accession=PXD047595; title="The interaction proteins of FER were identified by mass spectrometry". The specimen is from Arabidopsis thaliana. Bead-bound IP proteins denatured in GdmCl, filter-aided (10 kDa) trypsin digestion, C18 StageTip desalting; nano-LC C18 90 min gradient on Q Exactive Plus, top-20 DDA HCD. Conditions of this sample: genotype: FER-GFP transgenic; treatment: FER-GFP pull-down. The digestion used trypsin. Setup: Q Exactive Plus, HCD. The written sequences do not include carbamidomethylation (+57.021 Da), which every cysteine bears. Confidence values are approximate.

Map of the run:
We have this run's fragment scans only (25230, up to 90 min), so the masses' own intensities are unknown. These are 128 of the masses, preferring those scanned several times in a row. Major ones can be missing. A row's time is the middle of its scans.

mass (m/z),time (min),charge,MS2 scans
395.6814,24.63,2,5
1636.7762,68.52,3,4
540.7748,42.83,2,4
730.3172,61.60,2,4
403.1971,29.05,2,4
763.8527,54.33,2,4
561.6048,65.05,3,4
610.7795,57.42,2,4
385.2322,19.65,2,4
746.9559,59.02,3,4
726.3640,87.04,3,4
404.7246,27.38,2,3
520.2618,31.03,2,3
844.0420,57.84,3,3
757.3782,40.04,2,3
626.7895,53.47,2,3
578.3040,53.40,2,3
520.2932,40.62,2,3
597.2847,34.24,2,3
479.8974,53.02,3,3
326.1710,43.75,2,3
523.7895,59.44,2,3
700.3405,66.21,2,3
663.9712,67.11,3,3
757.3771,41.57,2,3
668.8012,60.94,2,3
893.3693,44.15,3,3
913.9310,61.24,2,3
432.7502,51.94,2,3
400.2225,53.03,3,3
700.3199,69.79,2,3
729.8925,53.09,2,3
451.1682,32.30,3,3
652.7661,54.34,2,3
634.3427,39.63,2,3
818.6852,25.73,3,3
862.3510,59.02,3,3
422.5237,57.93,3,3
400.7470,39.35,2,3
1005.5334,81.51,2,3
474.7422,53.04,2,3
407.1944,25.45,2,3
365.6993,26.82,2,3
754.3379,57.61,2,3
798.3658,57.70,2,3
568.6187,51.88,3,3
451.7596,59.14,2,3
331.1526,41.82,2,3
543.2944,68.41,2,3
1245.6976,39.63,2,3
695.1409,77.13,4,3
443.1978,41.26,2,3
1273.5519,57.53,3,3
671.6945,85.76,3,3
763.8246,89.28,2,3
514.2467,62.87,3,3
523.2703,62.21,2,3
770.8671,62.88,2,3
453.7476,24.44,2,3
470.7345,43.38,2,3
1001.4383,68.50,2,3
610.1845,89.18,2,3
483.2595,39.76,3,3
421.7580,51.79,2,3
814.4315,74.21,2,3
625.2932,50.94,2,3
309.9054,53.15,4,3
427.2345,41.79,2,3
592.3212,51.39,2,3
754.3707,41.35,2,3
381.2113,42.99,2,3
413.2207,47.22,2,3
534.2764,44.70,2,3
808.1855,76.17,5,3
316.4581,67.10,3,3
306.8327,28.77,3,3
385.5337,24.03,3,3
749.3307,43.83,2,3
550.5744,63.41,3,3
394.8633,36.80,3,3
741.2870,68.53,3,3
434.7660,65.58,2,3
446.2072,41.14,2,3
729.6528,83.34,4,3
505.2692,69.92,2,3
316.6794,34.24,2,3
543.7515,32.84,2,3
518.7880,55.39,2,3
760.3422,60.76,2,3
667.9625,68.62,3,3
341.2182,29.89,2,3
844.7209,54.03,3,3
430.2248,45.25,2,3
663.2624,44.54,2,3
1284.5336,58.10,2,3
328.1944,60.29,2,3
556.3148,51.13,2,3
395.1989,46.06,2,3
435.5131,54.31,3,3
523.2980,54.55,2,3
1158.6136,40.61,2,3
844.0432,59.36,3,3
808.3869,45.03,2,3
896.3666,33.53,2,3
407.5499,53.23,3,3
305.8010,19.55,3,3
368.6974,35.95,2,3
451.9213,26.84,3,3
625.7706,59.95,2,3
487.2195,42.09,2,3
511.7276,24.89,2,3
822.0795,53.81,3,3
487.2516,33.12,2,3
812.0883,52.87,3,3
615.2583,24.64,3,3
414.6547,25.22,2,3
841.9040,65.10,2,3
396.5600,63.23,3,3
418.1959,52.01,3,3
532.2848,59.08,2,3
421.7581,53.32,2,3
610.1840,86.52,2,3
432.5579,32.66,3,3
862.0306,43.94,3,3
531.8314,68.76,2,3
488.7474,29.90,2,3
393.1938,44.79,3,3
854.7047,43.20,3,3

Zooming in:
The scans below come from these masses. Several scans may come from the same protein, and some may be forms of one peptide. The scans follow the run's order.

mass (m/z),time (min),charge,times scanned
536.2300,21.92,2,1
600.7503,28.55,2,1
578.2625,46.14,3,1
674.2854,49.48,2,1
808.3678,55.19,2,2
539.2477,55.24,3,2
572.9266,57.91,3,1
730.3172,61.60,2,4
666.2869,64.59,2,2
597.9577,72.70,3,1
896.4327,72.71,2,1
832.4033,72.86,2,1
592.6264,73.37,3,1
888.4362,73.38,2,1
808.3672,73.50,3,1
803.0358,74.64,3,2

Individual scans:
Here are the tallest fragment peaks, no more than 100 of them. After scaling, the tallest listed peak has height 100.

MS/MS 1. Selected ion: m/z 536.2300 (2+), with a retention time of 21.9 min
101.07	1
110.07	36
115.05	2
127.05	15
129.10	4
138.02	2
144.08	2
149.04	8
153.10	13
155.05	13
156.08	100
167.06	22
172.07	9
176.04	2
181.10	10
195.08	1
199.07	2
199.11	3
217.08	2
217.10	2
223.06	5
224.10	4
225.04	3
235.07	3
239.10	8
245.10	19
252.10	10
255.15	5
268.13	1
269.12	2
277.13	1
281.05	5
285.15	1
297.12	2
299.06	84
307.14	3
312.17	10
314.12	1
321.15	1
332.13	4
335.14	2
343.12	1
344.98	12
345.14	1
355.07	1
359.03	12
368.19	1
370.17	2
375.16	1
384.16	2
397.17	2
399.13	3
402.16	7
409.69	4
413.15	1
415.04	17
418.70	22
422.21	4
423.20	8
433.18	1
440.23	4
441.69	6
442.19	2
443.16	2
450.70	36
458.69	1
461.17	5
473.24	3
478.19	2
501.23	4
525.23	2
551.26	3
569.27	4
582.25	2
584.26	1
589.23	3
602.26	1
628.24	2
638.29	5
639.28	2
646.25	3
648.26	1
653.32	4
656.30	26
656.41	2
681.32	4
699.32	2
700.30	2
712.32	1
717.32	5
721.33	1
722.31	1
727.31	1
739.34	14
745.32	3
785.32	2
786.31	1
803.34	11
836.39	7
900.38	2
Possible sequences:
* GNPM[Oxidation]SEQGVH (confidence 99%)
Identified fragments: 101.07 = Q immonium, 110.07 = H immonium, 144.08 = a(2), 155.05 = b(2)-NH3, 156.08 = y(1), 172.07 = b(2), 199.07 = SE-H2O internal, 217.08 = SE internal, 217.10 = PM[Oxidation]-CO internal, 235.07 = M[Oxidation]S internal, 245.10 = PM[Oxidation] internal, 252.10 = b(3)-NH3, 255.15 = y(2), 269.12 = b(3), 285.15 = QGV internal, 312.17 = y(3), 314.12 = PM[Oxidation]S-H2O internal, 332.13 = PM[Oxidation]S internal, 345.14 = SEQ internal, 399.13 = b(4)-NH3, 402.16 = SEQG internal, 418.70 = y(8)-CH4SO 2+, 422.21 = y(4)-H2O, 423.20 = y(4)-NH3, 440.23 = y(4), 441.69 = y(8)-H2O 2+, 442.19 = y(8)-NH3 2+, 450.70 = y(8) 2+, 461.17 = PM[Oxidation]SE internal, 551.26 = y(5)-H2O, 569.27 = y(5), 589.23 = PM[Oxidation]SEQ internal, 638.29 = y(6)-H2O, 646.25 = PM[Oxidation]SEQG internal, 656.30 = y(6), 739.34 = y(7)-CH4SO, 785.32 = y(7)-H2O, 786.31 = y(7)-NH3, 803.34 = y(7), 836.39 = y(8)-CH4SO, 900.38 = y(8)

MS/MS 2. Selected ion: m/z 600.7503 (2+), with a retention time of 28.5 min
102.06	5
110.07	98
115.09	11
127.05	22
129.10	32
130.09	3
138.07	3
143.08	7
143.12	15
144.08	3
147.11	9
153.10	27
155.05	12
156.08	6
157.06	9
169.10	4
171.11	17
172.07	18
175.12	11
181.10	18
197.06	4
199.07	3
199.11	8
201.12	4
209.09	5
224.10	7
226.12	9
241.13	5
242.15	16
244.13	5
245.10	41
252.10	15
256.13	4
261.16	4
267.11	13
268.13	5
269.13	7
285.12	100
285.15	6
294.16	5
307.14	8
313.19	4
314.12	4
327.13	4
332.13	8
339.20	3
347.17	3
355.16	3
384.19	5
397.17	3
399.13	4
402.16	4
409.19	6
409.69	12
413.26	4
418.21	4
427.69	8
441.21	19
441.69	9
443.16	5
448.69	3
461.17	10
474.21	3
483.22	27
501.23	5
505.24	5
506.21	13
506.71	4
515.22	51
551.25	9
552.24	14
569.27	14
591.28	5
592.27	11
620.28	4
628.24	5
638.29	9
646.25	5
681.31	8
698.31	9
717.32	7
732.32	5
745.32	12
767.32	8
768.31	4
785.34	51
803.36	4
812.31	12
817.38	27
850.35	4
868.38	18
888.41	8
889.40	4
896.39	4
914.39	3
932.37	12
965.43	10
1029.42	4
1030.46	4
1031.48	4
Against scan 1, this peptide measures about 129.04 Da heavier. Recurring here: that scan's b(2) and b(3). Shifted by that mass: scan 1's y(1) to 285.12 (y(2) here), y(2) to 384.19 (y(3) here), y(3) to 441.21 (y(4) here), y(4) to 569.27 (y(5) here), y(5) to 698.31 (y(6) here).
Possible sequences:
* GNPM[Oxidation]SEQGVHE (confidence 99%)
Identified fragments: 102.06 = E immonium, 110.07 = H immonium, 144.08 = a(2), 155.05 = b(2)-NH3, 172.07 = b(2), 241.13 = a(3), 245.10 = PM[Oxidation] internal, 252.10 = b(3)-NH3, 267.11 = y(2)-H2O, 269.13 = b(3), 285.12 = y(2), 285.15 = QGV internal, 294.16 = GVH internal, 314.12 = PM[Oxidation]S-H2O internal, 332.13 = PM[Oxidation]S internal, 384.19 = y(3), 399.13 = b(4)-NH3, 441.21 = y(4), 461.17 = PM[Oxidation]SE internal, 483.22 = y(9)-CH4SO 2+, 506.21 = y(9)-H2O 2+, 506.71 = y(9)-NH3 2+, 515.22 = y(9) 2+, 551.25 = y(5)-H2O, 552.24 = y(5)-NH3, 569.27 = y(5), 646.25 = PM[Oxidation]SEQG internal, 698.31 = y(6), 768.31 = y(7)-NH3, 785.34 = y(7), 868.38 = y(8)-CH4SO, 932.37 = y(8)

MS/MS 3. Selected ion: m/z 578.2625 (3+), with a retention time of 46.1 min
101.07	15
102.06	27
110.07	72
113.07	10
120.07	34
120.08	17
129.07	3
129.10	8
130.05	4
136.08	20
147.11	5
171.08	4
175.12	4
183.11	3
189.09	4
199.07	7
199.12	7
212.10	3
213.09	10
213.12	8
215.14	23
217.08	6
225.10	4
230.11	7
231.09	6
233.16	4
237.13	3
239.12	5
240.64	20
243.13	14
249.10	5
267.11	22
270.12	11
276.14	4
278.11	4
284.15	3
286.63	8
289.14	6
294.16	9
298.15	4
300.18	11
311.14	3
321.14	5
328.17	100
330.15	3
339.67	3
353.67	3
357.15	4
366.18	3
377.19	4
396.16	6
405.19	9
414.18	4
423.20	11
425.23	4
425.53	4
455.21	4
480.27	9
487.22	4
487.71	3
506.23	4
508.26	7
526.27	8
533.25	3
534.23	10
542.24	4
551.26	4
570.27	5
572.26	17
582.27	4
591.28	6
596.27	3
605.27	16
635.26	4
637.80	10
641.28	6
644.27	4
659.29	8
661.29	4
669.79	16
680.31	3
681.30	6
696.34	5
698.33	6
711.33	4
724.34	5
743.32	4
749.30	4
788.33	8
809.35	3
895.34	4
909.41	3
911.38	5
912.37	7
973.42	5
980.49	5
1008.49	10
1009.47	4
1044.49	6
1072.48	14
Possible sequences:
* RGNPM[Oxidation]SEQGVHEFQT (confidence 99%)
Identified fragments: 101.07 = Q immonium, 102.06 = y(1)-H2O, 110.07 = H immonium, 120.07 = y(1), 120.08 = F immonium, 189.09 = SE-CO internal, 199.07 = SE-H2O internal, 212.10 = NP internal, 213.12 = b(4) 2+, 217.08 = SE internal, 230.11 = y(2)-H2O, 231.09 = y(2)-NH3, 237.13 = VH internal, 239.12 = HE-CO internal, 249.10 = HE-H2O internal, 267.11 = HE internal, 286.63 = b(5) 2+, 294.16 = GVH internal, 300.18 = a(3), 311.14 = b(3)-NH3, 321.14 = b(6)-H2O 2+, 328.17 = b(3), 330.15 = b(6) 2+, 366.18 = VHE internal, 396.16 = HEF-H2O internal, 414.18 = HEF internal, 423.20 = GVHE internal, 425.23 = b(4), 487.22 = b(9) 2+, 506.23 = y(4)-H2O, 508.26 = b(5)-CH4SO, 572.26 = b(5), 596.27 = b(11)-H2O 2+, 605.27 = b(11) 2+, 641.28 = b(6)-H2O, 644.27 = y(5)-NH3, 659.29 = b(6), 661.29 = y(5), 669.79 = b(12) 2+, 724.34 = b(7)-CH4SO, 743.32 = b(13) 2+, 788.33 = b(7), 909.41 = b(9)-CH4SO, 973.42 = b(9), 1008.49 = b(10)-CH4SO, 1044.49 = a(10), 1072.48 = b(10)

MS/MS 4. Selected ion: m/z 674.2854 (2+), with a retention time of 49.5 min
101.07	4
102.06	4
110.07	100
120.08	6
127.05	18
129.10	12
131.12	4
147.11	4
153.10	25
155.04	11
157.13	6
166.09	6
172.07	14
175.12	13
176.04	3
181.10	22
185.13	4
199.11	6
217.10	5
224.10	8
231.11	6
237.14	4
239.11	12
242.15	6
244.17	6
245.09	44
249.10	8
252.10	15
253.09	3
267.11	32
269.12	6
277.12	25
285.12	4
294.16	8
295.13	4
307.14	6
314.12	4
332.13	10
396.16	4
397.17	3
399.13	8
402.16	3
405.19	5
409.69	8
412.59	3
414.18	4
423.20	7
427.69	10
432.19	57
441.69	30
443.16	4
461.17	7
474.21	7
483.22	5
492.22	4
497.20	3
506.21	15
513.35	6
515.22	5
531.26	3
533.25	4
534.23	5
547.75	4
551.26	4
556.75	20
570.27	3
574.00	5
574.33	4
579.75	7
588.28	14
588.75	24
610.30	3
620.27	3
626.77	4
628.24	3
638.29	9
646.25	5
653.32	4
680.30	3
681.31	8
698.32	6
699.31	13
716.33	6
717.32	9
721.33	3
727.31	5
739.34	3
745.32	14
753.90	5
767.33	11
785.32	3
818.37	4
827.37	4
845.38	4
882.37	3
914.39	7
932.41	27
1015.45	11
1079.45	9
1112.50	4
Against scan 2, this peptide measures about 147.07 Da heavier. The peaks in common include that scan's b(2) and b(3). Shifted by that mass: that scan's y(2) to 432.19 (y(3) here), y(3) to 531.26 (y(4) here), y(4) to 588.28 (y(5) here), y(5) to 716.33 (y(6) here), y(6) to 845.38 (y(7) here).
Possible sequences:
* GNPM[Oxidation]SEQGVHEF (confidence 99%)
Identified fragments: 101.07 = Q immonium, 102.06 = E immonium, 110.07 = H immonium, 120.08 = F immonium, 155.04 = b(2)-NH3, 166.09 = y(1), 172.07 = b(2), 217.10 = PM[Oxidation]-CO internal, 237.14 = VH internal, 239.11 = HE-CO internal, 245.09 = PM[Oxidation] internal, 249.10 = HE-H2O internal, 252.10 = b(3)-NH3, 267.11 = HE internal, 269.12 = b(3), 277.12 = y(2)-H2O, 294.16 = GVH internal, 295.13 = y(2), 314.12 = PM[Oxidation]S-H2O internal, 332.13 = PM[Oxidation]S internal, 399.13 = b(4)-NH3, 402.16 = SEQG internal, 414.18 = y(3)-H2O, 423.20 = y(7) 2+, 432.19 = y(3), 461.17 = PM[Oxidation]SE internal, 531.26 = y(4), 556.75 = y(10)-CH4SO 2+, 570.27 = y(5)-H2O, 579.75 = y(10)-H2O 2+, 588.28 = y(5), 588.75 = y(10) 2+, 646.25 = PM[Oxidation]SEQG internal, 698.32 = y(6)-H2O, 699.31 = y(6)-NH3, 716.33 = y(6), 827.37 = y(7)-H2O, 845.38 = y(7), 914.39 = y(8)-H2O, 932.41 = y(8), 1015.45 = y(9)-CH4SO, 1079.45 = y(9), 1112.50 = y(10)-CH4SO

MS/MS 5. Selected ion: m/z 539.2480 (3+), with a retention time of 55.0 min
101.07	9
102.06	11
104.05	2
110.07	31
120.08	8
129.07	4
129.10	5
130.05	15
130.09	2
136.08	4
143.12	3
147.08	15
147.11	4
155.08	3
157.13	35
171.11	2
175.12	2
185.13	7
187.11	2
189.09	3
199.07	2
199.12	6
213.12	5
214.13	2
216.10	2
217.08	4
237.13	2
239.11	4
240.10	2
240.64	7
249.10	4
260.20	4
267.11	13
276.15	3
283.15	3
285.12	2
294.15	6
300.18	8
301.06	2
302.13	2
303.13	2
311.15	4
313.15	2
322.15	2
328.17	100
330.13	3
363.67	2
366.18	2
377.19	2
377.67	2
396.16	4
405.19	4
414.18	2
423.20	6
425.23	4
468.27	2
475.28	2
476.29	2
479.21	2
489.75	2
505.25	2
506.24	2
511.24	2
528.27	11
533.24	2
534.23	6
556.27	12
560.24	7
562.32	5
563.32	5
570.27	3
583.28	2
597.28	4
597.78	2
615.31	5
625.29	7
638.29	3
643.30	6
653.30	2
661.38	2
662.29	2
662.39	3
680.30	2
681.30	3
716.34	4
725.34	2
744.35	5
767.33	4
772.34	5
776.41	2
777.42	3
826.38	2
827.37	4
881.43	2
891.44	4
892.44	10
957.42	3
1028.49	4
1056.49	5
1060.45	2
Against scan 3, the neutral mass is about 117.04 Da lighter. Shared peaks include scan 3's b(3), b(4) and b(4) 2+.
Possible sequences:
* RGNPMSEQGVHEFQ (confidence 99%)
Identified fragments: 101.07 = Q immonium, 102.06 = E immonium, 104.05 = M immonium, 110.07 = H immonium, 120.08 = F immonium, 129.07 = y(1)-H2O, 130.05 = y(1)-NH3, 147.08 = y(1), 189.09 = SE-CO internal, 199.07 = SE-H2O internal, 213.12 = b(4) 2+, 214.13 = b(2), 217.08 = SE internal, 237.13 = VH internal, 239.11 = HE-CO internal, 249.10 = HE-H2O internal, 267.11 = HE internal, 294.15 = GVH internal, 300.18 = a(3), 311.15 = b(3)-NH3, 313.15 = b(6)-H2O 2+, 322.15 = b(6) 2+, 328.17 = b(3), 366.18 = VHE internal, 377.67 = b(7)-H2O 2+, 396.16 = HEF-H2O internal, 414.18 = HEF internal, 423.20 = GVHE internal, 425.23 = b(4), 479.21 = b(9) 2+, 528.27 = a(5), 533.24 = p-H2O 3+, 556.27 = b(5), 560.24 = y(4), 597.28 = b(11) 2+, 615.31 = a(6), 625.29 = b(6)-H2O, 643.30 = b(6), 716.34 = y(6), 744.35 = a(7), 772.34 = b(7), 826.38 = y(7)-H2O, 827.37 = y(7)-NH3, 957.42 = b(9), 1028.49 = a(10), 1056.49 = b(10)

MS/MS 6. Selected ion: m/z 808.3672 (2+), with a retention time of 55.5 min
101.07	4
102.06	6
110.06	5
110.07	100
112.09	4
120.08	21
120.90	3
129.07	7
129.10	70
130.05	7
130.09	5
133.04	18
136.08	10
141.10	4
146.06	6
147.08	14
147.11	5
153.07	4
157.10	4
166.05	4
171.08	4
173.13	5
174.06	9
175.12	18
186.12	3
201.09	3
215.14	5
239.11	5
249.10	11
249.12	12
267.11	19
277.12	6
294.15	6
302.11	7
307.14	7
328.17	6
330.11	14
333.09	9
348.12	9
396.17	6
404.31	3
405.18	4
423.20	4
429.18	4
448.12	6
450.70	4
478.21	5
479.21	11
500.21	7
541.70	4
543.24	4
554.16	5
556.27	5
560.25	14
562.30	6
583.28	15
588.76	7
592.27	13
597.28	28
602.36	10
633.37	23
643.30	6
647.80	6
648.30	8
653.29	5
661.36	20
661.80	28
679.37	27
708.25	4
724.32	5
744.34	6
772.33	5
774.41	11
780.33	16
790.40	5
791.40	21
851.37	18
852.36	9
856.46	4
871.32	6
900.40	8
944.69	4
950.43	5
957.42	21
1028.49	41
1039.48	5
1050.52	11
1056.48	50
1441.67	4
Same neutral mass as scan 5, at another charge. The peaks in common include that scan's b(6), b(7), b(9), b(9) 2+, b(10), b(11) 2+, y(1) and y(4).
Possible sequences:
* RGNPMSEQGVHEFQ (confidence 99%)
Identified fragments: 101.07 = Q immonium, 102.06 = E immonium, 110.07 = H immonium, 112.09 = R-NH3 immonium, 120.08 = F immonium, 129.07 = y(1)-H2O, 130.05 = y(1)-NH3, 147.08 = y(1), 277.12 = y(2)-NH3, 294.15 = y(2), 328.17 = b(3), 348.12 = MSE internal, 405.18 = y(3)-H2O, 423.20 = y(3), 450.70 = b(8) 2+, 478.21 = y(8)-H2O 2+, 479.21 = b(9) 2+, 556.27 = b(5), 560.25 = y(4), 588.76 = b(11)-NH3 2+, 597.28 = b(11) 2+, 643.30 = b(6), 653.29 = b(12)-NH3 2+, 661.80 = b(12) 2+, 744.34 = a(7), 772.33 = b(7), 900.40 = b(8), 957.42 = b(9), 1028.49 = a(10), 1039.48 = b(10)-NH3, 1056.48 = b(10)

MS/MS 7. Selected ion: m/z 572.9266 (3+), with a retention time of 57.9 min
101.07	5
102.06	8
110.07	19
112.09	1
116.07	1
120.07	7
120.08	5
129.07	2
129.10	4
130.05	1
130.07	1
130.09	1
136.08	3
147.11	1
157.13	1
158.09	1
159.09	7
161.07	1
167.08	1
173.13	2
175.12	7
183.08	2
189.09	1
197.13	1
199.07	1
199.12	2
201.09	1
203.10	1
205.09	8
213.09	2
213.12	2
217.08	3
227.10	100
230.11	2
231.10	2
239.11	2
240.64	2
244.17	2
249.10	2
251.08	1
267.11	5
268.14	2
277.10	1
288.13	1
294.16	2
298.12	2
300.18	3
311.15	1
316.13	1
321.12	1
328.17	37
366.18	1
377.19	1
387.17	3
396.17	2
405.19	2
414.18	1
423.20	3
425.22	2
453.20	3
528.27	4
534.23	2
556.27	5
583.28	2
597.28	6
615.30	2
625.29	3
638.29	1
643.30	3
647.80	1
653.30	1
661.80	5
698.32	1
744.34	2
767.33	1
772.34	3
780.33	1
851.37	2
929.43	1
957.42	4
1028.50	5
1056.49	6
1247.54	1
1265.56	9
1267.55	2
Against scan 3, the neutral mass is about 16.01 Da lighter. Recurring here: that scan's b(3), b(4), b(4) 2+ and y(1). Moved by the same mass: that scan's b(5) to 556.27, b(6) to 643.30, b(7) to 772.34, b(9) to 957.42, b(10) to 1056.49.
Possible sequences:
* RGNPMSEQGVHEFQT (confidence 90%)
Identified fragments: 101.07 = Q immonium, 102.06 = y(1)-H2O, 110.07 = H immonium, 112.09 = R-NH3 immonium, 120.07 = y(1), 120.08 = F immonium, 213.12 = b(4) 2+, 230.11 = y(2)-H2O, 231.10 = y(2)-NH3, 294.16 = GVH internal, 298.12 = PMS-H2O internal, 300.18 = a(3), 311.15 = b(3)-NH3, 316.13 = PMS internal, 328.17 = b(3), 366.18 = VHE internal, 396.17 = HEF-H2O internal, 414.18 = HEF internal, 423.20 = GVHE internal, 425.22 = b(4), 528.27 = a(5), 556.27 = b(5), 597.28 = b(11) 2+, 615.30 = a(6), 625.29 = b(6)-H2O, 643.30 = b(6), 661.80 = b(12) 2+, 744.34 = a(7), 772.34 = b(7), 929.43 = a(9), 957.42 = b(9), 1028.50 = a(10), 1056.49 = b(10)

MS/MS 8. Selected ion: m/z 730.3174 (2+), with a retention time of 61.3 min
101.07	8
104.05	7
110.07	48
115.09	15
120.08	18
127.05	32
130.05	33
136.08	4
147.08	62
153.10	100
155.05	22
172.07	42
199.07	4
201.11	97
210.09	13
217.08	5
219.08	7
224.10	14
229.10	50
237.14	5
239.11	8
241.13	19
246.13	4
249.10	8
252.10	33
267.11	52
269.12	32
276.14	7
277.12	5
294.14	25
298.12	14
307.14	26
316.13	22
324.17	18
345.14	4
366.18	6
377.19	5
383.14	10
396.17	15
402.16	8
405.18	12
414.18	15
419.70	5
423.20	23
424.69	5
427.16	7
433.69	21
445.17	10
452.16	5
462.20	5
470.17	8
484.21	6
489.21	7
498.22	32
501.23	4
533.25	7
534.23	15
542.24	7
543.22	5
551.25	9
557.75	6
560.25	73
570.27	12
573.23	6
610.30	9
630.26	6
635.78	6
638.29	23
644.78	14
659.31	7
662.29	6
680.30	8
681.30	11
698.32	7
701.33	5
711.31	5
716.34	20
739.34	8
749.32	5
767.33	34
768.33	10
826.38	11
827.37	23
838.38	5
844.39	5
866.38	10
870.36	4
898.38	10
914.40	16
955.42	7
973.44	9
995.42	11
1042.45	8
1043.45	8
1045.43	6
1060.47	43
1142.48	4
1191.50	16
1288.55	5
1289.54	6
Against scan 6, this peptide measures about 156.10 Da lighter. Shared peaks include that scan's y(1), y(2) and y(4). Moved by the same mass: scan 6's b(3) to 172.07 (b(2) here).
Possible sequences:
* GNPMSEQGVHEFQ (confidence 99%)
Identified fragments: 101.07 = Q immonium, 104.05 = M immonium, 110.07 = H immonium, 120.08 = F immonium, 130.05 = y(1)-NH3, 147.08 = y(1), 155.05 = b(2)-NH3, 172.07 = b(2), 199.07 = SE-H2O internal, 201.11 = PM-CO internal, 217.08 = SE internal, 219.08 = MS internal, 229.10 = PM internal, 237.14 = VH internal, 239.11 = HE-CO internal, 241.13 = a(3), 249.10 = HE-H2O internal, 252.10 = b(3)-NH3, 267.11 = HE internal, 269.12 = b(3), 277.12 = y(2)-NH3, 294.14 = y(2), 298.12 = PMS-H2O internal, 316.13 = PMS internal, 345.14 = SEQ internal, 366.18 = VHE internal, 383.14 = b(4)-NH3, 396.17 = HEF-H2O internal, 402.16 = SEQG internal, 414.18 = HEF internal, 423.20 = GVHE internal, 445.17 = PMSE internal, 470.17 = b(5)-NH3, 542.24 = y(4)-H2O, 543.22 = y(4)-NH3, 560.25 = y(4), 573.23 = PMSEQ internal, 630.26 = PMSEQG internal, 635.78 = y(11)-H2O 2+, 644.78 = y(11) 2+, 659.31 = y(5), 698.32 = y(6)-H2O, 716.34 = y(6), 826.38 = y(7)-H2O, 827.37 = y(7)-NH3, 844.39 = y(7), 955.42 = y(8)-H2O, 973.44 = y(8), 1042.45 = y(9)-H2O, 1043.45 = y(9)-H2O iso1, 1060.47 = y(9), 1191.50 = y(10), 1288.55 = y(11)

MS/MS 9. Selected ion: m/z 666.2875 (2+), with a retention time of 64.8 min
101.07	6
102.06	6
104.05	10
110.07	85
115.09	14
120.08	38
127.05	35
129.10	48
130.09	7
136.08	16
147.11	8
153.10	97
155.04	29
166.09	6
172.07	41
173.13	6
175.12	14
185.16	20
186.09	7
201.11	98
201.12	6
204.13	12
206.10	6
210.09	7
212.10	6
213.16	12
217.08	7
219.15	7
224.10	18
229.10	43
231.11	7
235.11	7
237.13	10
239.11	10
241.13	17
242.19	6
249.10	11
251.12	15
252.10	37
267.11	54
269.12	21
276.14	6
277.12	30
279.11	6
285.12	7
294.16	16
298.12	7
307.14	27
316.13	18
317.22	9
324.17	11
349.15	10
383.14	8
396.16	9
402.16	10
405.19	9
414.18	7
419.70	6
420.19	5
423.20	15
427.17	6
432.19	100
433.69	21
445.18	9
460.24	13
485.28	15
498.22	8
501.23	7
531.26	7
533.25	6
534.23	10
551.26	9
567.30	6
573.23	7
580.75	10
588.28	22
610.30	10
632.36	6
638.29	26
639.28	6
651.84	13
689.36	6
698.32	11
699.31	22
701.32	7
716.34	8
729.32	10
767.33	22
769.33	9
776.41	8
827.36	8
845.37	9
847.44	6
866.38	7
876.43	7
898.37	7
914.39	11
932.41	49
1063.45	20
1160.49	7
Compared with scan 4, this peptide measures about 16.00 Da lighter. Shared peaks include scan 4's y(1), y(3), y(4), y(5), y(6), y(7), y(7) 2+ and y(8). Moved by the same mass, divided by the ion's charge: scan 4's y(9) to 1063.45, y(10) 2+ to 580.75.
Possible sequences:
* GNPMSEQGVHEF (confidence 99%)
Identified fragments: 101.07 = Q immonium, 102.06 = E immonium, 104.05 = M immonium, 110.07 = H immonium, 120.08 = F immonium, 155.04 = b(2)-NH3, 166.09 = y(1), 172.07 = b(2), 241.13 = a(3), 252.10 = b(3)-NH3, 269.12 = b(3), 277.12 = y(2)-H2O, 294.16 = GVH internal, 298.12 = PMS-H2O internal, 316.13 = PMS internal, 383.14 = b(4)-NH3, 402.16 = SEQG internal, 414.18 = y(3)-H2O, 423.20 = y(7) 2+, 432.19 = y(3), 445.18 = PMSE internal, 531.26 = y(4), 580.75 = y(10) 2+, 588.28 = y(5), 698.32 = y(6)-H2O, 699.31 = y(6)-NH3, 716.34 = y(6), 827.36 = y(7)-H2O, 845.37 = y(7), 914.39 = y(8)-H2O, 932.41 = y(8), 1063.45 = y(9), 1160.49 = y(10)

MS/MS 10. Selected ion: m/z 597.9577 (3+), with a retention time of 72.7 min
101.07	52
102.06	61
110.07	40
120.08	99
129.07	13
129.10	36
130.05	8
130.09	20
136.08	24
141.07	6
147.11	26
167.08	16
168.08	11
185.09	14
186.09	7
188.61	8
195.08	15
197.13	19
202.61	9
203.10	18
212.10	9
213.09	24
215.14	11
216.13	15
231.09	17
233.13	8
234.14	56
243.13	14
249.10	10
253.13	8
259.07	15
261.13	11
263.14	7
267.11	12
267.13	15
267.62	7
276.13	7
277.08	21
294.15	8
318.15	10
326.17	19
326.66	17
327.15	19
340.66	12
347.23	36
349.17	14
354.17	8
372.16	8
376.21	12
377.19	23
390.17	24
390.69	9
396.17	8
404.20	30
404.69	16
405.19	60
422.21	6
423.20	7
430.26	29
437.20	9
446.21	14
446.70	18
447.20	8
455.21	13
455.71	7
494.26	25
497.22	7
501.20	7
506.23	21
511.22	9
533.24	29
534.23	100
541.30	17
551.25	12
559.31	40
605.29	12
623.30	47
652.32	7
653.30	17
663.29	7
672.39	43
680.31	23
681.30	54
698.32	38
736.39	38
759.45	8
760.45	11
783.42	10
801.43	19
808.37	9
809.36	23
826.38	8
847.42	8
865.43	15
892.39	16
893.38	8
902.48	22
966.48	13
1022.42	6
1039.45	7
Possible sequences:
* QGVHEFQTEIEM[Oxidation]LSK (confidence 99%)
Identified fragments: 101.07 = a(1), 102.06 = E immonium, 110.07 = H immonium, 120.08 = F immonium, 129.10 = y(1)-H2O, 130.09 = y(1)-NH3, 147.11 = y(1), 168.08 = b(2)-H2O, 186.09 = b(2), 202.61 = b(4)-H2O 2+, 203.10 = TE-CO internal, 213.09 = TE-H2O internal, 215.14 = EI-CO internal, 216.13 = y(2)-H2O, 231.09 = TE internal, 233.13 = M[Oxidation]L-CO internal, 234.14 = y(2), 243.13 = EI internal, 249.10 = HE-H2O internal, 259.07 = EM[Oxidation]-H2O internal, 261.13 = M[Oxidation]L internal, 267.11 = HE internal, 267.13 = b(5)-H2O 2+, 276.13 = b(5) 2+, 277.08 = EM[Oxidation] internal, 294.15 = GVH internal, 340.66 = b(6)-H2O 2+, 347.23 = y(3), 372.16 = IEM[Oxidation]-H2O internal, 390.17 = IEM[Oxidation] internal, 404.20 = b(4)-H2O, 404.69 = b(7)-H2O 2+, 405.19 = b(4)-NH3, 422.21 = b(4), 423.20 = GVHE internal, 430.26 = y(4)-CH4SO, 455.21 = b(8)-H2O 2+, 455.71 = b(8)-NH3 2+, 494.26 = y(4), 533.24 = b(5)-H2O, 534.23 = b(5)-NH3, 551.25 = b(5), 559.31 = y(5)-CH4SO, 605.29 = y(5)-H2O, 623.30 = y(5), 672.39 = y(6)-CH4SO, 680.31 = b(6)-H2O, 681.30 = b(6)-NH3, 698.32 = b(6), 736.39 = y(6), 801.43 = y(7)-CH4SO, 808.37 = b(7)-H2O, 809.36 = b(7)-NH3, 826.38 = b(7), 847.42 = y(7)-H2O, 865.43 = y(7), 902.48 = y(8)-CH4SO, 966.48 = y(8), 1039.45 = b(9)-NH3

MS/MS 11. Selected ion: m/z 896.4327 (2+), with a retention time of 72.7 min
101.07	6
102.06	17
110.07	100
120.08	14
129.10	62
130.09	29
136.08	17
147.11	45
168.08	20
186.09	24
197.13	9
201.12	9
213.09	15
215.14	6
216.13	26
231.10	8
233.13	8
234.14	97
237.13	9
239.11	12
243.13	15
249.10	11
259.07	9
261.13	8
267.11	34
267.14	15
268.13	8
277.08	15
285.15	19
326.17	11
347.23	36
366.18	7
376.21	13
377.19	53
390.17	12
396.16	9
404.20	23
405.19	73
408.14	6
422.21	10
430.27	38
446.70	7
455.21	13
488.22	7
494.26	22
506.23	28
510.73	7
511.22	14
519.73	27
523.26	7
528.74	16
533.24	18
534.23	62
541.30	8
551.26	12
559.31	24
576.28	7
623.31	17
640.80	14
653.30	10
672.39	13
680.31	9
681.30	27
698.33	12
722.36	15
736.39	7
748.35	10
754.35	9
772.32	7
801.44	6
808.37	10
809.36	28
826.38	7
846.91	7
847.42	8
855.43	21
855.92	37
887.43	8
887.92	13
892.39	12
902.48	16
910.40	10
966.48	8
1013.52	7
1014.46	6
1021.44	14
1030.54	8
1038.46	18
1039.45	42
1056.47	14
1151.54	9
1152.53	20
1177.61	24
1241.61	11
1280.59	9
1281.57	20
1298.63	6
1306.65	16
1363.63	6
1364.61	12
The same neutral mass as scan 10, at another charge and at about the same time. Recurring here: that scan's b(7), y(1), y(2), y(3), y(4), y(5), y(6) and y(8).
Possible sequences:
* QGVHEFQTEIEM[Oxidation]LSK (confidence 99%)
Identified fragments: 101.07 = a(1), 102.06 = E immonium, 110.07 = H immonium, 120.08 = F immonium, 129.10 = y(1)-H2O, 130.09 = y(1)-NH3, 147.11 = y(1), 168.08 = b(2)-H2O, 186.09 = b(2), 201.12 = LS internal, 213.09 = TE-H2O internal, 215.14 = EI-CO internal, 216.13 = y(2)-H2O, 231.10 = TE internal, 233.13 = M[Oxidation]L-CO internal, 234.14 = y(2), 237.13 = VH internal, 239.11 = HE-CO internal, 243.13 = EI internal, 249.10 = HE-H2O internal, 259.07 = EM[Oxidation]-H2O internal, 261.13 = M[Oxidation]L internal, 267.11 = HE internal, 267.14 = b(3)-H2O, 268.13 = b(3)-NH3, 277.08 = EM[Oxidation] internal, 285.15 = b(3), 347.23 = y(3), 366.18 = VHE internal, 390.17 = IEM[Oxidation] internal, 404.20 = b(4)-H2O, 405.19 = b(4)-NH3, 422.21 = b(4), 430.27 = y(4)-CH4SO, 455.21 = b(8)-H2O 2+, 494.26 = y(4), 519.73 = b(9)-H2O 2+, 523.26 = a(5), 528.74 = b(9) 2+, 533.24 = b(5)-H2O, 534.23 = b(5)-NH3, 551.26 = b(5), 559.31 = y(5)-CH4SO, 576.28 = b(10)-H2O 2+, 623.31 = y(5), 640.80 = b(11)-H2O 2+, 672.39 = y(6)-CH4SO, 680.31 = b(6)-H2O, 681.30 = b(6)-NH3, 698.33 = b(6), 722.36 = y(12)-CH4SO 2+, 736.39 = y(6), 754.35 = y(12) 2+, 808.37 = b(7)-H2O, 809.36 = b(7)-NH3, 826.38 = b(7), 847.42 = y(7)-H2O, 887.43 = p-H2O 2+, 887.92 = p-NH3 2+, 902.48 = y(8)-CH4SO, 910.40 = b(8)-NH3, 966.48 = y(8), 1030.54 = y(9)-CH4SO, 1038.46 = b(9)-H2O, 1039.45 = b(9)-NH3, 1056.47 = b(9), 1151.54 = b(10)-H2O, 1152.53 = b(10)-NH3, 1177.61 = y(10)-CH4SO, 1241.61 = y(10), 1280.59 = b(11)-H2O, 1281.57 = b(11)-NH3, 1306.65 = y(11)-CH4SO

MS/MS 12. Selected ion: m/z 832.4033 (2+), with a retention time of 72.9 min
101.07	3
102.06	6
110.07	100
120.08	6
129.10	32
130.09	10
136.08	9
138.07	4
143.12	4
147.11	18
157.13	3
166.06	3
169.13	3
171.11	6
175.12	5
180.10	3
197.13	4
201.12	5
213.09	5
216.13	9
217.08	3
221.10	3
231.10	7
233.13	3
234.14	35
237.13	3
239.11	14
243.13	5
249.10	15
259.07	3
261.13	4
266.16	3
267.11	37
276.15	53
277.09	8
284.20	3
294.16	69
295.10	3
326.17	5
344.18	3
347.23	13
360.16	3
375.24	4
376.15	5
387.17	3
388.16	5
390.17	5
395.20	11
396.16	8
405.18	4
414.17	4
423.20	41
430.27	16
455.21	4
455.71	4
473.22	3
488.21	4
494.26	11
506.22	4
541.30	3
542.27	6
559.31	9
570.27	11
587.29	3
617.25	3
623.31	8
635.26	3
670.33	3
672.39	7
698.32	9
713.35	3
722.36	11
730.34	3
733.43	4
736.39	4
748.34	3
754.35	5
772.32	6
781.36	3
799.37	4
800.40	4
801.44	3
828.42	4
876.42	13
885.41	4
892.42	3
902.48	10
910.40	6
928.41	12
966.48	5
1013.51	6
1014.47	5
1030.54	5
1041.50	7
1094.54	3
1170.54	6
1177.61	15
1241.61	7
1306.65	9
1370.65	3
Relative to scan 11, this peptide measures about 128.06 Da lighter. Recurring here: that scan's y(2), y(3), y(4), y(5), y(6), y(8), y(10) and y(12) 2+. Moved by the same mass: scan 11's b(4) to 294.16 (b(3) here), b(5) to 423.20 (b(4) here), b(6) to 570.27 (b(5) here), b(7) to 698.32 (b(6) here), b(9) to 928.41 (b(8) here).
Possible sequences:
* GVHEFQTEIEM[Oxidation]LSK (confidence 99%)
Identified fragments: 101.07 = Q immonium, 102.06 = E immonium, 110.07 = H immonium, 120.08 = F immonium, 129.10 = a(2), 130.09 = y(1)-NH3, 147.11 = y(1), 201.12 = LS internal, 213.09 = TE-H2O internal, 216.13 = y(2)-H2O, 231.10 = TE internal, 233.13 = M[Oxidation]L-CO internal, 234.14 = y(2), 237.13 = VH internal, 239.11 = HE-CO internal, 243.13 = EI internal, 249.10 = HE-H2O internal, 259.07 = EM[Oxidation]-H2O internal, 261.13 = M[Oxidation]L internal, 266.16 = a(3), 267.11 = HE internal, 276.15 = b(3)-H2O, 277.09 = EM[Oxidation] internal, 294.16 = b(3), 326.17 = TEI-H2O internal, 344.18 = TEI internal, 347.23 = y(3), 390.17 = IEM[Oxidation] internal, 395.20 = a(4), 396.16 = HEF-H2O internal, 414.17 = HEF internal, 423.20 = b(4), 430.27 = y(4)-CH4SO, 455.71 = b(8)-H2O 2+, 473.22 = TEIE internal, 494.26 = y(4), 506.22 = EFQT internal, 542.27 = a(5), 559.31 = y(5)-CH4SO, 570.27 = b(5), 623.31 = y(5), 670.33 = a(6), 672.39 = y(6)-CH4SO, 698.32 = b(6), 722.36 = y(12)-CH4SO 2+, 736.39 = y(6), 754.35 = y(12) 2+, 781.36 = b(7)-H2O, 799.37 = b(7), 801.44 = y(7)-CH4SO, 902.48 = y(8)-CH4SO, 910.40 = b(8)-H2O, 928.41 = b(8), 966.48 = y(8), 1013.51 = a(9), 1030.54 = y(9)-CH4SO, 1041.50 = b(9), 1094.54 = y(9), 1170.54 = b(10), 1177.61 = y(10)-CH4SO, 1241.61 = y(10), 1306.65 = y(11)-CH4SO, 1370.65 = y(11)

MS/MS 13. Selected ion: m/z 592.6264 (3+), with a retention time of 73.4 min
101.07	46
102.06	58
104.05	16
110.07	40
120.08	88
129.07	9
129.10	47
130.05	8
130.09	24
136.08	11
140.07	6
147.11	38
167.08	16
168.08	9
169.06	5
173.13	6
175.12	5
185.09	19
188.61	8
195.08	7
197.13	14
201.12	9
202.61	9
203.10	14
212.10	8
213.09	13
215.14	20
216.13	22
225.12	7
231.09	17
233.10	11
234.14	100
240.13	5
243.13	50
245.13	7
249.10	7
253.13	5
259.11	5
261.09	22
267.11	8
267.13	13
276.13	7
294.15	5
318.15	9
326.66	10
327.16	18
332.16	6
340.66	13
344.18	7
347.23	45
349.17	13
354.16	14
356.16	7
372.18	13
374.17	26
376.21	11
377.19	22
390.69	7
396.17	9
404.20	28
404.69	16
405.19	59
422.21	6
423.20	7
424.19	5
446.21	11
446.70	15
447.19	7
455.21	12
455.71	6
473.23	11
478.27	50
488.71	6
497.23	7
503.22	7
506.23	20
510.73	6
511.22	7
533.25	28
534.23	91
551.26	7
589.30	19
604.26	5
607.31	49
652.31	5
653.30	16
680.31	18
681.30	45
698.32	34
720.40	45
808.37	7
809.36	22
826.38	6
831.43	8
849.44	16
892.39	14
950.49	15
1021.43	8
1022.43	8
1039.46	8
Relative to scan 11, the neutral mass is about 15.99 Da lighter. The peaks in common include that scan's b(4), b(5), b(6), b(7), y(1), y(2) and y(3). Moved by the same mass: scan 11's y(4) to 478.27, y(5) to 607.31, y(6) to 720.40, y(8) to 950.49.
Possible sequences:
* QGVHEFQTEIEMLSK (confidence 99%)
Identified fragments: 101.07 = a(1), 102.06 = E immonium, 104.05 = M immonium, 110.07 = H immonium, 120.08 = F immonium, 129.10 = y(1)-H2O, 130.09 = y(1)-NH3, 147.11 = y(1), 168.08 = b(2)-H2O, 169.06 = b(2)-NH3, 173.13 = LS-CO internal, 201.12 = LS internal, 202.61 = b(4)-H2O 2+, 203.10 = TE-CO internal, 213.09 = TE-H2O internal, 215.14 = EI-CO internal, 216.13 = y(2)-H2O, 225.12 = EI-H2O internal, 231.09 = TE internal, 233.10 = EM-CO internal, 234.14 = y(2), 243.13 = EI internal, 245.13 = ML internal, 249.10 = HE-H2O internal, 261.09 = EM internal, 267.11 = HE internal, 267.13 = b(5)-H2O 2+, 276.13 = b(5) 2+, 294.15 = GVH internal, 332.16 = MLS internal, 340.66 = b(6)-H2O 2+, 344.18 = TEI internal, 347.23 = y(3), 354.16 = EIE-H2O internal, 356.16 = IEM-H2O internal, 372.18 = EIE internal, 374.17 = IEM internal, 404.20 = b(4)-H2O, 404.69 = b(7)-H2O 2+, 405.19 = b(4)-NH3, 422.21 = b(4), 423.20 = GVHE internal, 455.21 = b(8)-H2O 2+, 455.71 = b(8)-NH3 2+, 473.23 = TEIE internal, 478.27 = y(4), 503.22 = EIEM internal, 533.25 = b(5)-H2O, 534.23 = b(5)-NH3, 551.26 = b(5), 589.30 = y(5)-H2O, 607.31 = y(5), 680.31 = b(6)-H2O, 681.30 = b(6)-NH3, 698.32 = b(6), 720.40 = y(6), 808.37 = b(7)-H2O, 809.36 = b(7)-NH3, 826.38 = b(7), 831.43 = y(7)-H2O, 849.44 = y(7), 950.49 = y(8), 1039.46 = b(9)-NH3

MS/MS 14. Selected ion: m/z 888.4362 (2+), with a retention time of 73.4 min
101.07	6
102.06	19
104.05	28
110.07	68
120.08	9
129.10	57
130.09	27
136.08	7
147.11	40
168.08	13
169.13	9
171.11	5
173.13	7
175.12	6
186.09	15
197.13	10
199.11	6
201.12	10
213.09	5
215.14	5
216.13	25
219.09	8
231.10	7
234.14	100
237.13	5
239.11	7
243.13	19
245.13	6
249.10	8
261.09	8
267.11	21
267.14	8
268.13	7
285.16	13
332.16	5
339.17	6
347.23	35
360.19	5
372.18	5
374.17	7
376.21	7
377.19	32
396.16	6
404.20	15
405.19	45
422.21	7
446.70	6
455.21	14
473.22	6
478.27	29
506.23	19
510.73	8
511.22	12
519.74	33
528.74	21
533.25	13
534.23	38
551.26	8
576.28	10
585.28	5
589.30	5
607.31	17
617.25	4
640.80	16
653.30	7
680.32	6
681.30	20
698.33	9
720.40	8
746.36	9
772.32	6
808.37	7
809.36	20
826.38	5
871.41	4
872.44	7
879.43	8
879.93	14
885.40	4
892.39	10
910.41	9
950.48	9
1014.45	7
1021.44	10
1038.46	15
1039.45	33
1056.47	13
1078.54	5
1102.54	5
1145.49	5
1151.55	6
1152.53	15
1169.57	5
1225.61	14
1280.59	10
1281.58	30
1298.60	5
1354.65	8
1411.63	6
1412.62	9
Same neutral mass as scan 13, at another charge and at about the same time. The peaks in common include scan 13's b(7), y(1), y(2), y(3), y(4), y(5), y(6) and y(8).
Possible sequences:
* QGVHEFQTEIEMLSK (confidence 99%)
Identified fragments: 101.07 = a(1), 102.06 = E immonium, 104.05 = M immonium, 110.07 = H immonium, 120.08 = F immonium, 129.10 = y(1)-H2O, 130.09 = y(1)-NH3, 147.11 = y(1), 168.08 = b(2)-H2O, 173.13 = LS-CO internal, 186.09 = b(2), 201.12 = LS internal, 213.09 = TE-H2O internal, 215.14 = EI-CO internal, 216.13 = y(2)-H2O, 231.10 = TE internal, 234.14 = y(2), 237.13 = VH internal, 239.11 = HE-CO internal, 243.13 = EI internal, 245.13 = ML internal, 249.10 = HE-H2O internal, 261.09 = EM internal, 267.11 = HE internal, 267.14 = b(3)-H2O, 268.13 = b(3)-NH3, 285.16 = b(3), 332.16 = MLS internal, 347.23 = y(3), 372.18 = EIE internal, 374.17 = IEM internal, 404.20 = b(4)-H2O, 405.19 = b(4)-NH3, 422.21 = b(4), 455.21 = b(8)-H2O 2+, 473.22 = TEIE internal, 478.27 = y(4), 519.74 = b(9)-H2O 2+, 528.74 = b(9) 2+, 533.25 = b(5)-H2O, 534.23 = b(5)-NH3, 551.26 = b(5), 576.28 = b(10)-H2O 2+, 585.28 = b(10) 2+, 589.30 = y(5)-H2O, 607.31 = y(5), 640.80 = b(11)-H2O 2+, 680.32 = b(6)-H2O, 681.30 = b(6)-NH3, 698.33 = b(6), 720.40 = y(6), 746.36 = y(12) 2+, 808.37 = b(7)-H2O, 809.36 = b(7)-NH3, 826.38 = b(7), 879.43 = p-H2O 2+, 879.93 = p-NH3 2+, 910.41 = b(8)-NH3, 950.48 = y(8), 1038.46 = b(9)-H2O, 1039.45 = b(9)-NH3, 1056.47 = b(9), 1078.54 = y(9), 1151.55 = b(10)-H2O, 1152.53 = b(10)-NH3, 1225.61 = y(10), 1280.59 = b(11)-H2O, 1281.58 = b(11)-NH3, 1298.60 = b(11), 1354.65 = y(11), 1411.63 = b(12)-H2O, 1412.62 = b(12)-NH3

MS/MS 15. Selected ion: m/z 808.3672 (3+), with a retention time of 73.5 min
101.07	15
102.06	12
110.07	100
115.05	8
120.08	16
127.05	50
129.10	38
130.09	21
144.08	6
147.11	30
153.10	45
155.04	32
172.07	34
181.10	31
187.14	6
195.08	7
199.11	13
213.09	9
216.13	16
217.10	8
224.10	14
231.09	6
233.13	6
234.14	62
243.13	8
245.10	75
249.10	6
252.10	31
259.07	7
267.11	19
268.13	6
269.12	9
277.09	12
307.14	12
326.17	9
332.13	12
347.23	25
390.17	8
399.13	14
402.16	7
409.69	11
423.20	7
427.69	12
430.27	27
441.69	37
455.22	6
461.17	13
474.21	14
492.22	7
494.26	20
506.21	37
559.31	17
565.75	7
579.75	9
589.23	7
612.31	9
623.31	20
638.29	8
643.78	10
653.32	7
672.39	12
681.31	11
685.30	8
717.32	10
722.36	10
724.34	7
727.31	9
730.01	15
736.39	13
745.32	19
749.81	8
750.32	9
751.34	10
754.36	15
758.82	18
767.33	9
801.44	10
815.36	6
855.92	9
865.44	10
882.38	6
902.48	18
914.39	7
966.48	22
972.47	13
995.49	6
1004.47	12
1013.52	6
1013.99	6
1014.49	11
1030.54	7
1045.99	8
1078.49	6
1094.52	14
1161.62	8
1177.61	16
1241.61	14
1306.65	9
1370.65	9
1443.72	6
Relative to scan 10, the neutral mass is about 631.23 Da heavier. The peaks in common include scan 10's y(1), y(2), y(3), y(4), y(5), y(6), y(7) and y(8).
Possible sequences:
* GNPM[Oxidation]SEQGVHEFQTEIEM[Oxidation]LSK (confidence 99%)
Identified fragments: 101.07 = Q immonium, 102.06 = E immonium, 110.07 = H immonium, 120.08 = F immonium, 129.10 = y(1)-H2O, 130.09 = y(1)-NH3, 144.08 = a(2), 147.11 = y(1), 155.04 = b(2)-NH3, 172.07 = b(2), 216.13 = y(2)-H2O, 234.14 = y(2), 252.10 = b(3)-NH3, 269.12 = b(3), 332.13 = PM[Oxidation]S internal, 347.23 = y(3), 390.17 = IEM[Oxidation] internal, 399.13 = b(4)-NH3, 402.16 = SEQG internal, 423.20 = GVHE internal, 430.27 = y(4)-CH4SO, 461.17 = PM[Oxidation]SE internal, 494.26 = y(4), 559.31 = y(5)-CH4SO, 589.23 = PM[Oxidation]SEQ internal, 623.31 = y(5), 672.39 = y(6)-CH4SO, 722.36 = y(12)-CH4SO 2+, 736.39 = y(6), 751.34 = y(19) 3+, 754.36 = y(12) 2+, 865.44 = y(7), 902.48 = y(8)-CH4SO, 966.48 = y(8), 972.47 = y(17)-CH4SO 2+, 1004.47 = y(17) 2+, 1030.54 = y(9)-CH4SO, 1177.61 = y(10)-CH4SO, 1241.61 = y(10), 1306.65 = y(11)-CH4SO, 1370.65 = y(11), 1443.72 = y(12)-CH4SO

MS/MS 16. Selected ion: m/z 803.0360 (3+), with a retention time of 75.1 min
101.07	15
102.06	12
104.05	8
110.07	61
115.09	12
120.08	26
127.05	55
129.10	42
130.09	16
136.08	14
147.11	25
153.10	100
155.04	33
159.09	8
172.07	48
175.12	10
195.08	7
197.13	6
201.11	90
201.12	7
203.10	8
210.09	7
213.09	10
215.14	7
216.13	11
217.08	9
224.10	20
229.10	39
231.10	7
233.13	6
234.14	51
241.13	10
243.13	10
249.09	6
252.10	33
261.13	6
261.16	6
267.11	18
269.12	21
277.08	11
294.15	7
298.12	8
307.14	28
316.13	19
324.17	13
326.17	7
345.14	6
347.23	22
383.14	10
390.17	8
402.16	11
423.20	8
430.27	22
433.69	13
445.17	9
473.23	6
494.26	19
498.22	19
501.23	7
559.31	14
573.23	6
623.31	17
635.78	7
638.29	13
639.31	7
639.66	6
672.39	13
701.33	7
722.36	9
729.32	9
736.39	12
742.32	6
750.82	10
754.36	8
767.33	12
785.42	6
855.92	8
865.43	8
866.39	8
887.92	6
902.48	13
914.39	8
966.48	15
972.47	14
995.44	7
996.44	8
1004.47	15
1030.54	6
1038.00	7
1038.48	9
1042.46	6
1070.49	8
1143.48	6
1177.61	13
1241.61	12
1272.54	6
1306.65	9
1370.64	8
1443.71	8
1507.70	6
Relative to scan 15, this peptide measures about 15.99 Da lighter. Shared peaks include scan 15's y(5), y(6), y(7), y(8), y(10), y(11), y(12) 2+ and y(17) 2+.
Possible sequences:
* GNPMSEQGVHEFQTEIEM[Oxidation]LSK (confidence 99%)
Identified fragments: 101.07 = Q immonium, 102.06 = E immonium, 104.05 = M immonium, 110.07 = H immonium, 120.08 = F immonium, 129.10 = y(1)-H2O, 130.09 = y(1)-NH3, 147.11 = y(1), 155.04 = b(2)-NH3, 172.07 = b(2), 216.13 = y(2)-H2O, 234.14 = y(2), 241.13 = a(3), 252.10 = b(3)-NH3, 269.12 = b(3), 294.15 = GVH internal, 298.12 = PMS-H2O internal, 316.13 = PMS internal, 345.14 = SEQ internal, 347.23 = y(3), 383.14 = b(4)-NH3, 390.17 = IEM[Oxidation] internal, 402.16 = SEQG internal, 423.20 = GVHE internal, 430.27 = y(4)-CH4SO, 445.17 = PMSE internal, 494.26 = y(4), 559.31 = y(5)-CH4SO, 573.23 = PMSEQ internal, 623.31 = y(5), 672.39 = y(6)-CH4SO, 722.36 = y(12)-CH4SO 2+, 736.39 = y(6), 754.36 = y(12) 2+, 865.43 = y(7), 887.92 = y(15)-NH3 2+, 902.48 = y(8)-CH4SO, 966.48 = y(8), 972.47 = y(17)-CH4SO 2+, 1004.47 = y(17) 2+, 1030.54 = y(9)-CH4SO, 1177.61 = y(10)-CH4SO, 1241.61 = y(10), 1306.65 = y(11)-CH4SO, 1370.64 = y(11), 1443.71 = y(12)-CH4SO, 1507.70 = y(12)

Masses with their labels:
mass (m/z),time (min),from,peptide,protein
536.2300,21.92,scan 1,GNPM[Oxidation]SEQGVH,FER
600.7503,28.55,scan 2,GNPM[Oxidation]SEQGVHE,FER
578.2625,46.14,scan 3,RGNPM[Oxidation]SEQGVHEFQT,FER
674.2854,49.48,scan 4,GNPM[Oxidation]SEQGVHEF,FER
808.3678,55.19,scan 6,RGNPMSEQGVHEFQ,FER
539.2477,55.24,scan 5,RGNPMSEQGVHEFQ,FER
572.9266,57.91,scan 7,RGNPMSEQGVHEFQT,FER
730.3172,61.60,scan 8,GNPMSEQGVHEFQ,FER
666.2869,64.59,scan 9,GNPMSEQGVHEF,FER
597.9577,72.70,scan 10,QGVHEFQTEIEM[Oxidation]LSK,FER
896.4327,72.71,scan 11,QGVHEFQTEIEM[Oxidation]LSK,FER
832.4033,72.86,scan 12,GVHEFQTEIEM[Oxidation]LSK,FER
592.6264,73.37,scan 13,QGVHEFQTEIEMLSK,FER
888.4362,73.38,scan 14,QGVHEFQTEIEMLSK,FER
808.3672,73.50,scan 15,GNPM[Oxidation]SEQGVHEFQTEIEM[Oxidation]LSK,FER
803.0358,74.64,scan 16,GNPMSEQGVHEFQTEIEM[Oxidation]LSK,FER

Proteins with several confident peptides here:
- Scans 1, 2, 3, 4, 5, 6, 7, 8, 9, 10, 11, 12, 13, 14, 15 and 16: 9 peptides of Receptor-like protein kinase FERONIA (FER, Q9SCZ4). These scans cover residues 566-587 of its 895 residues.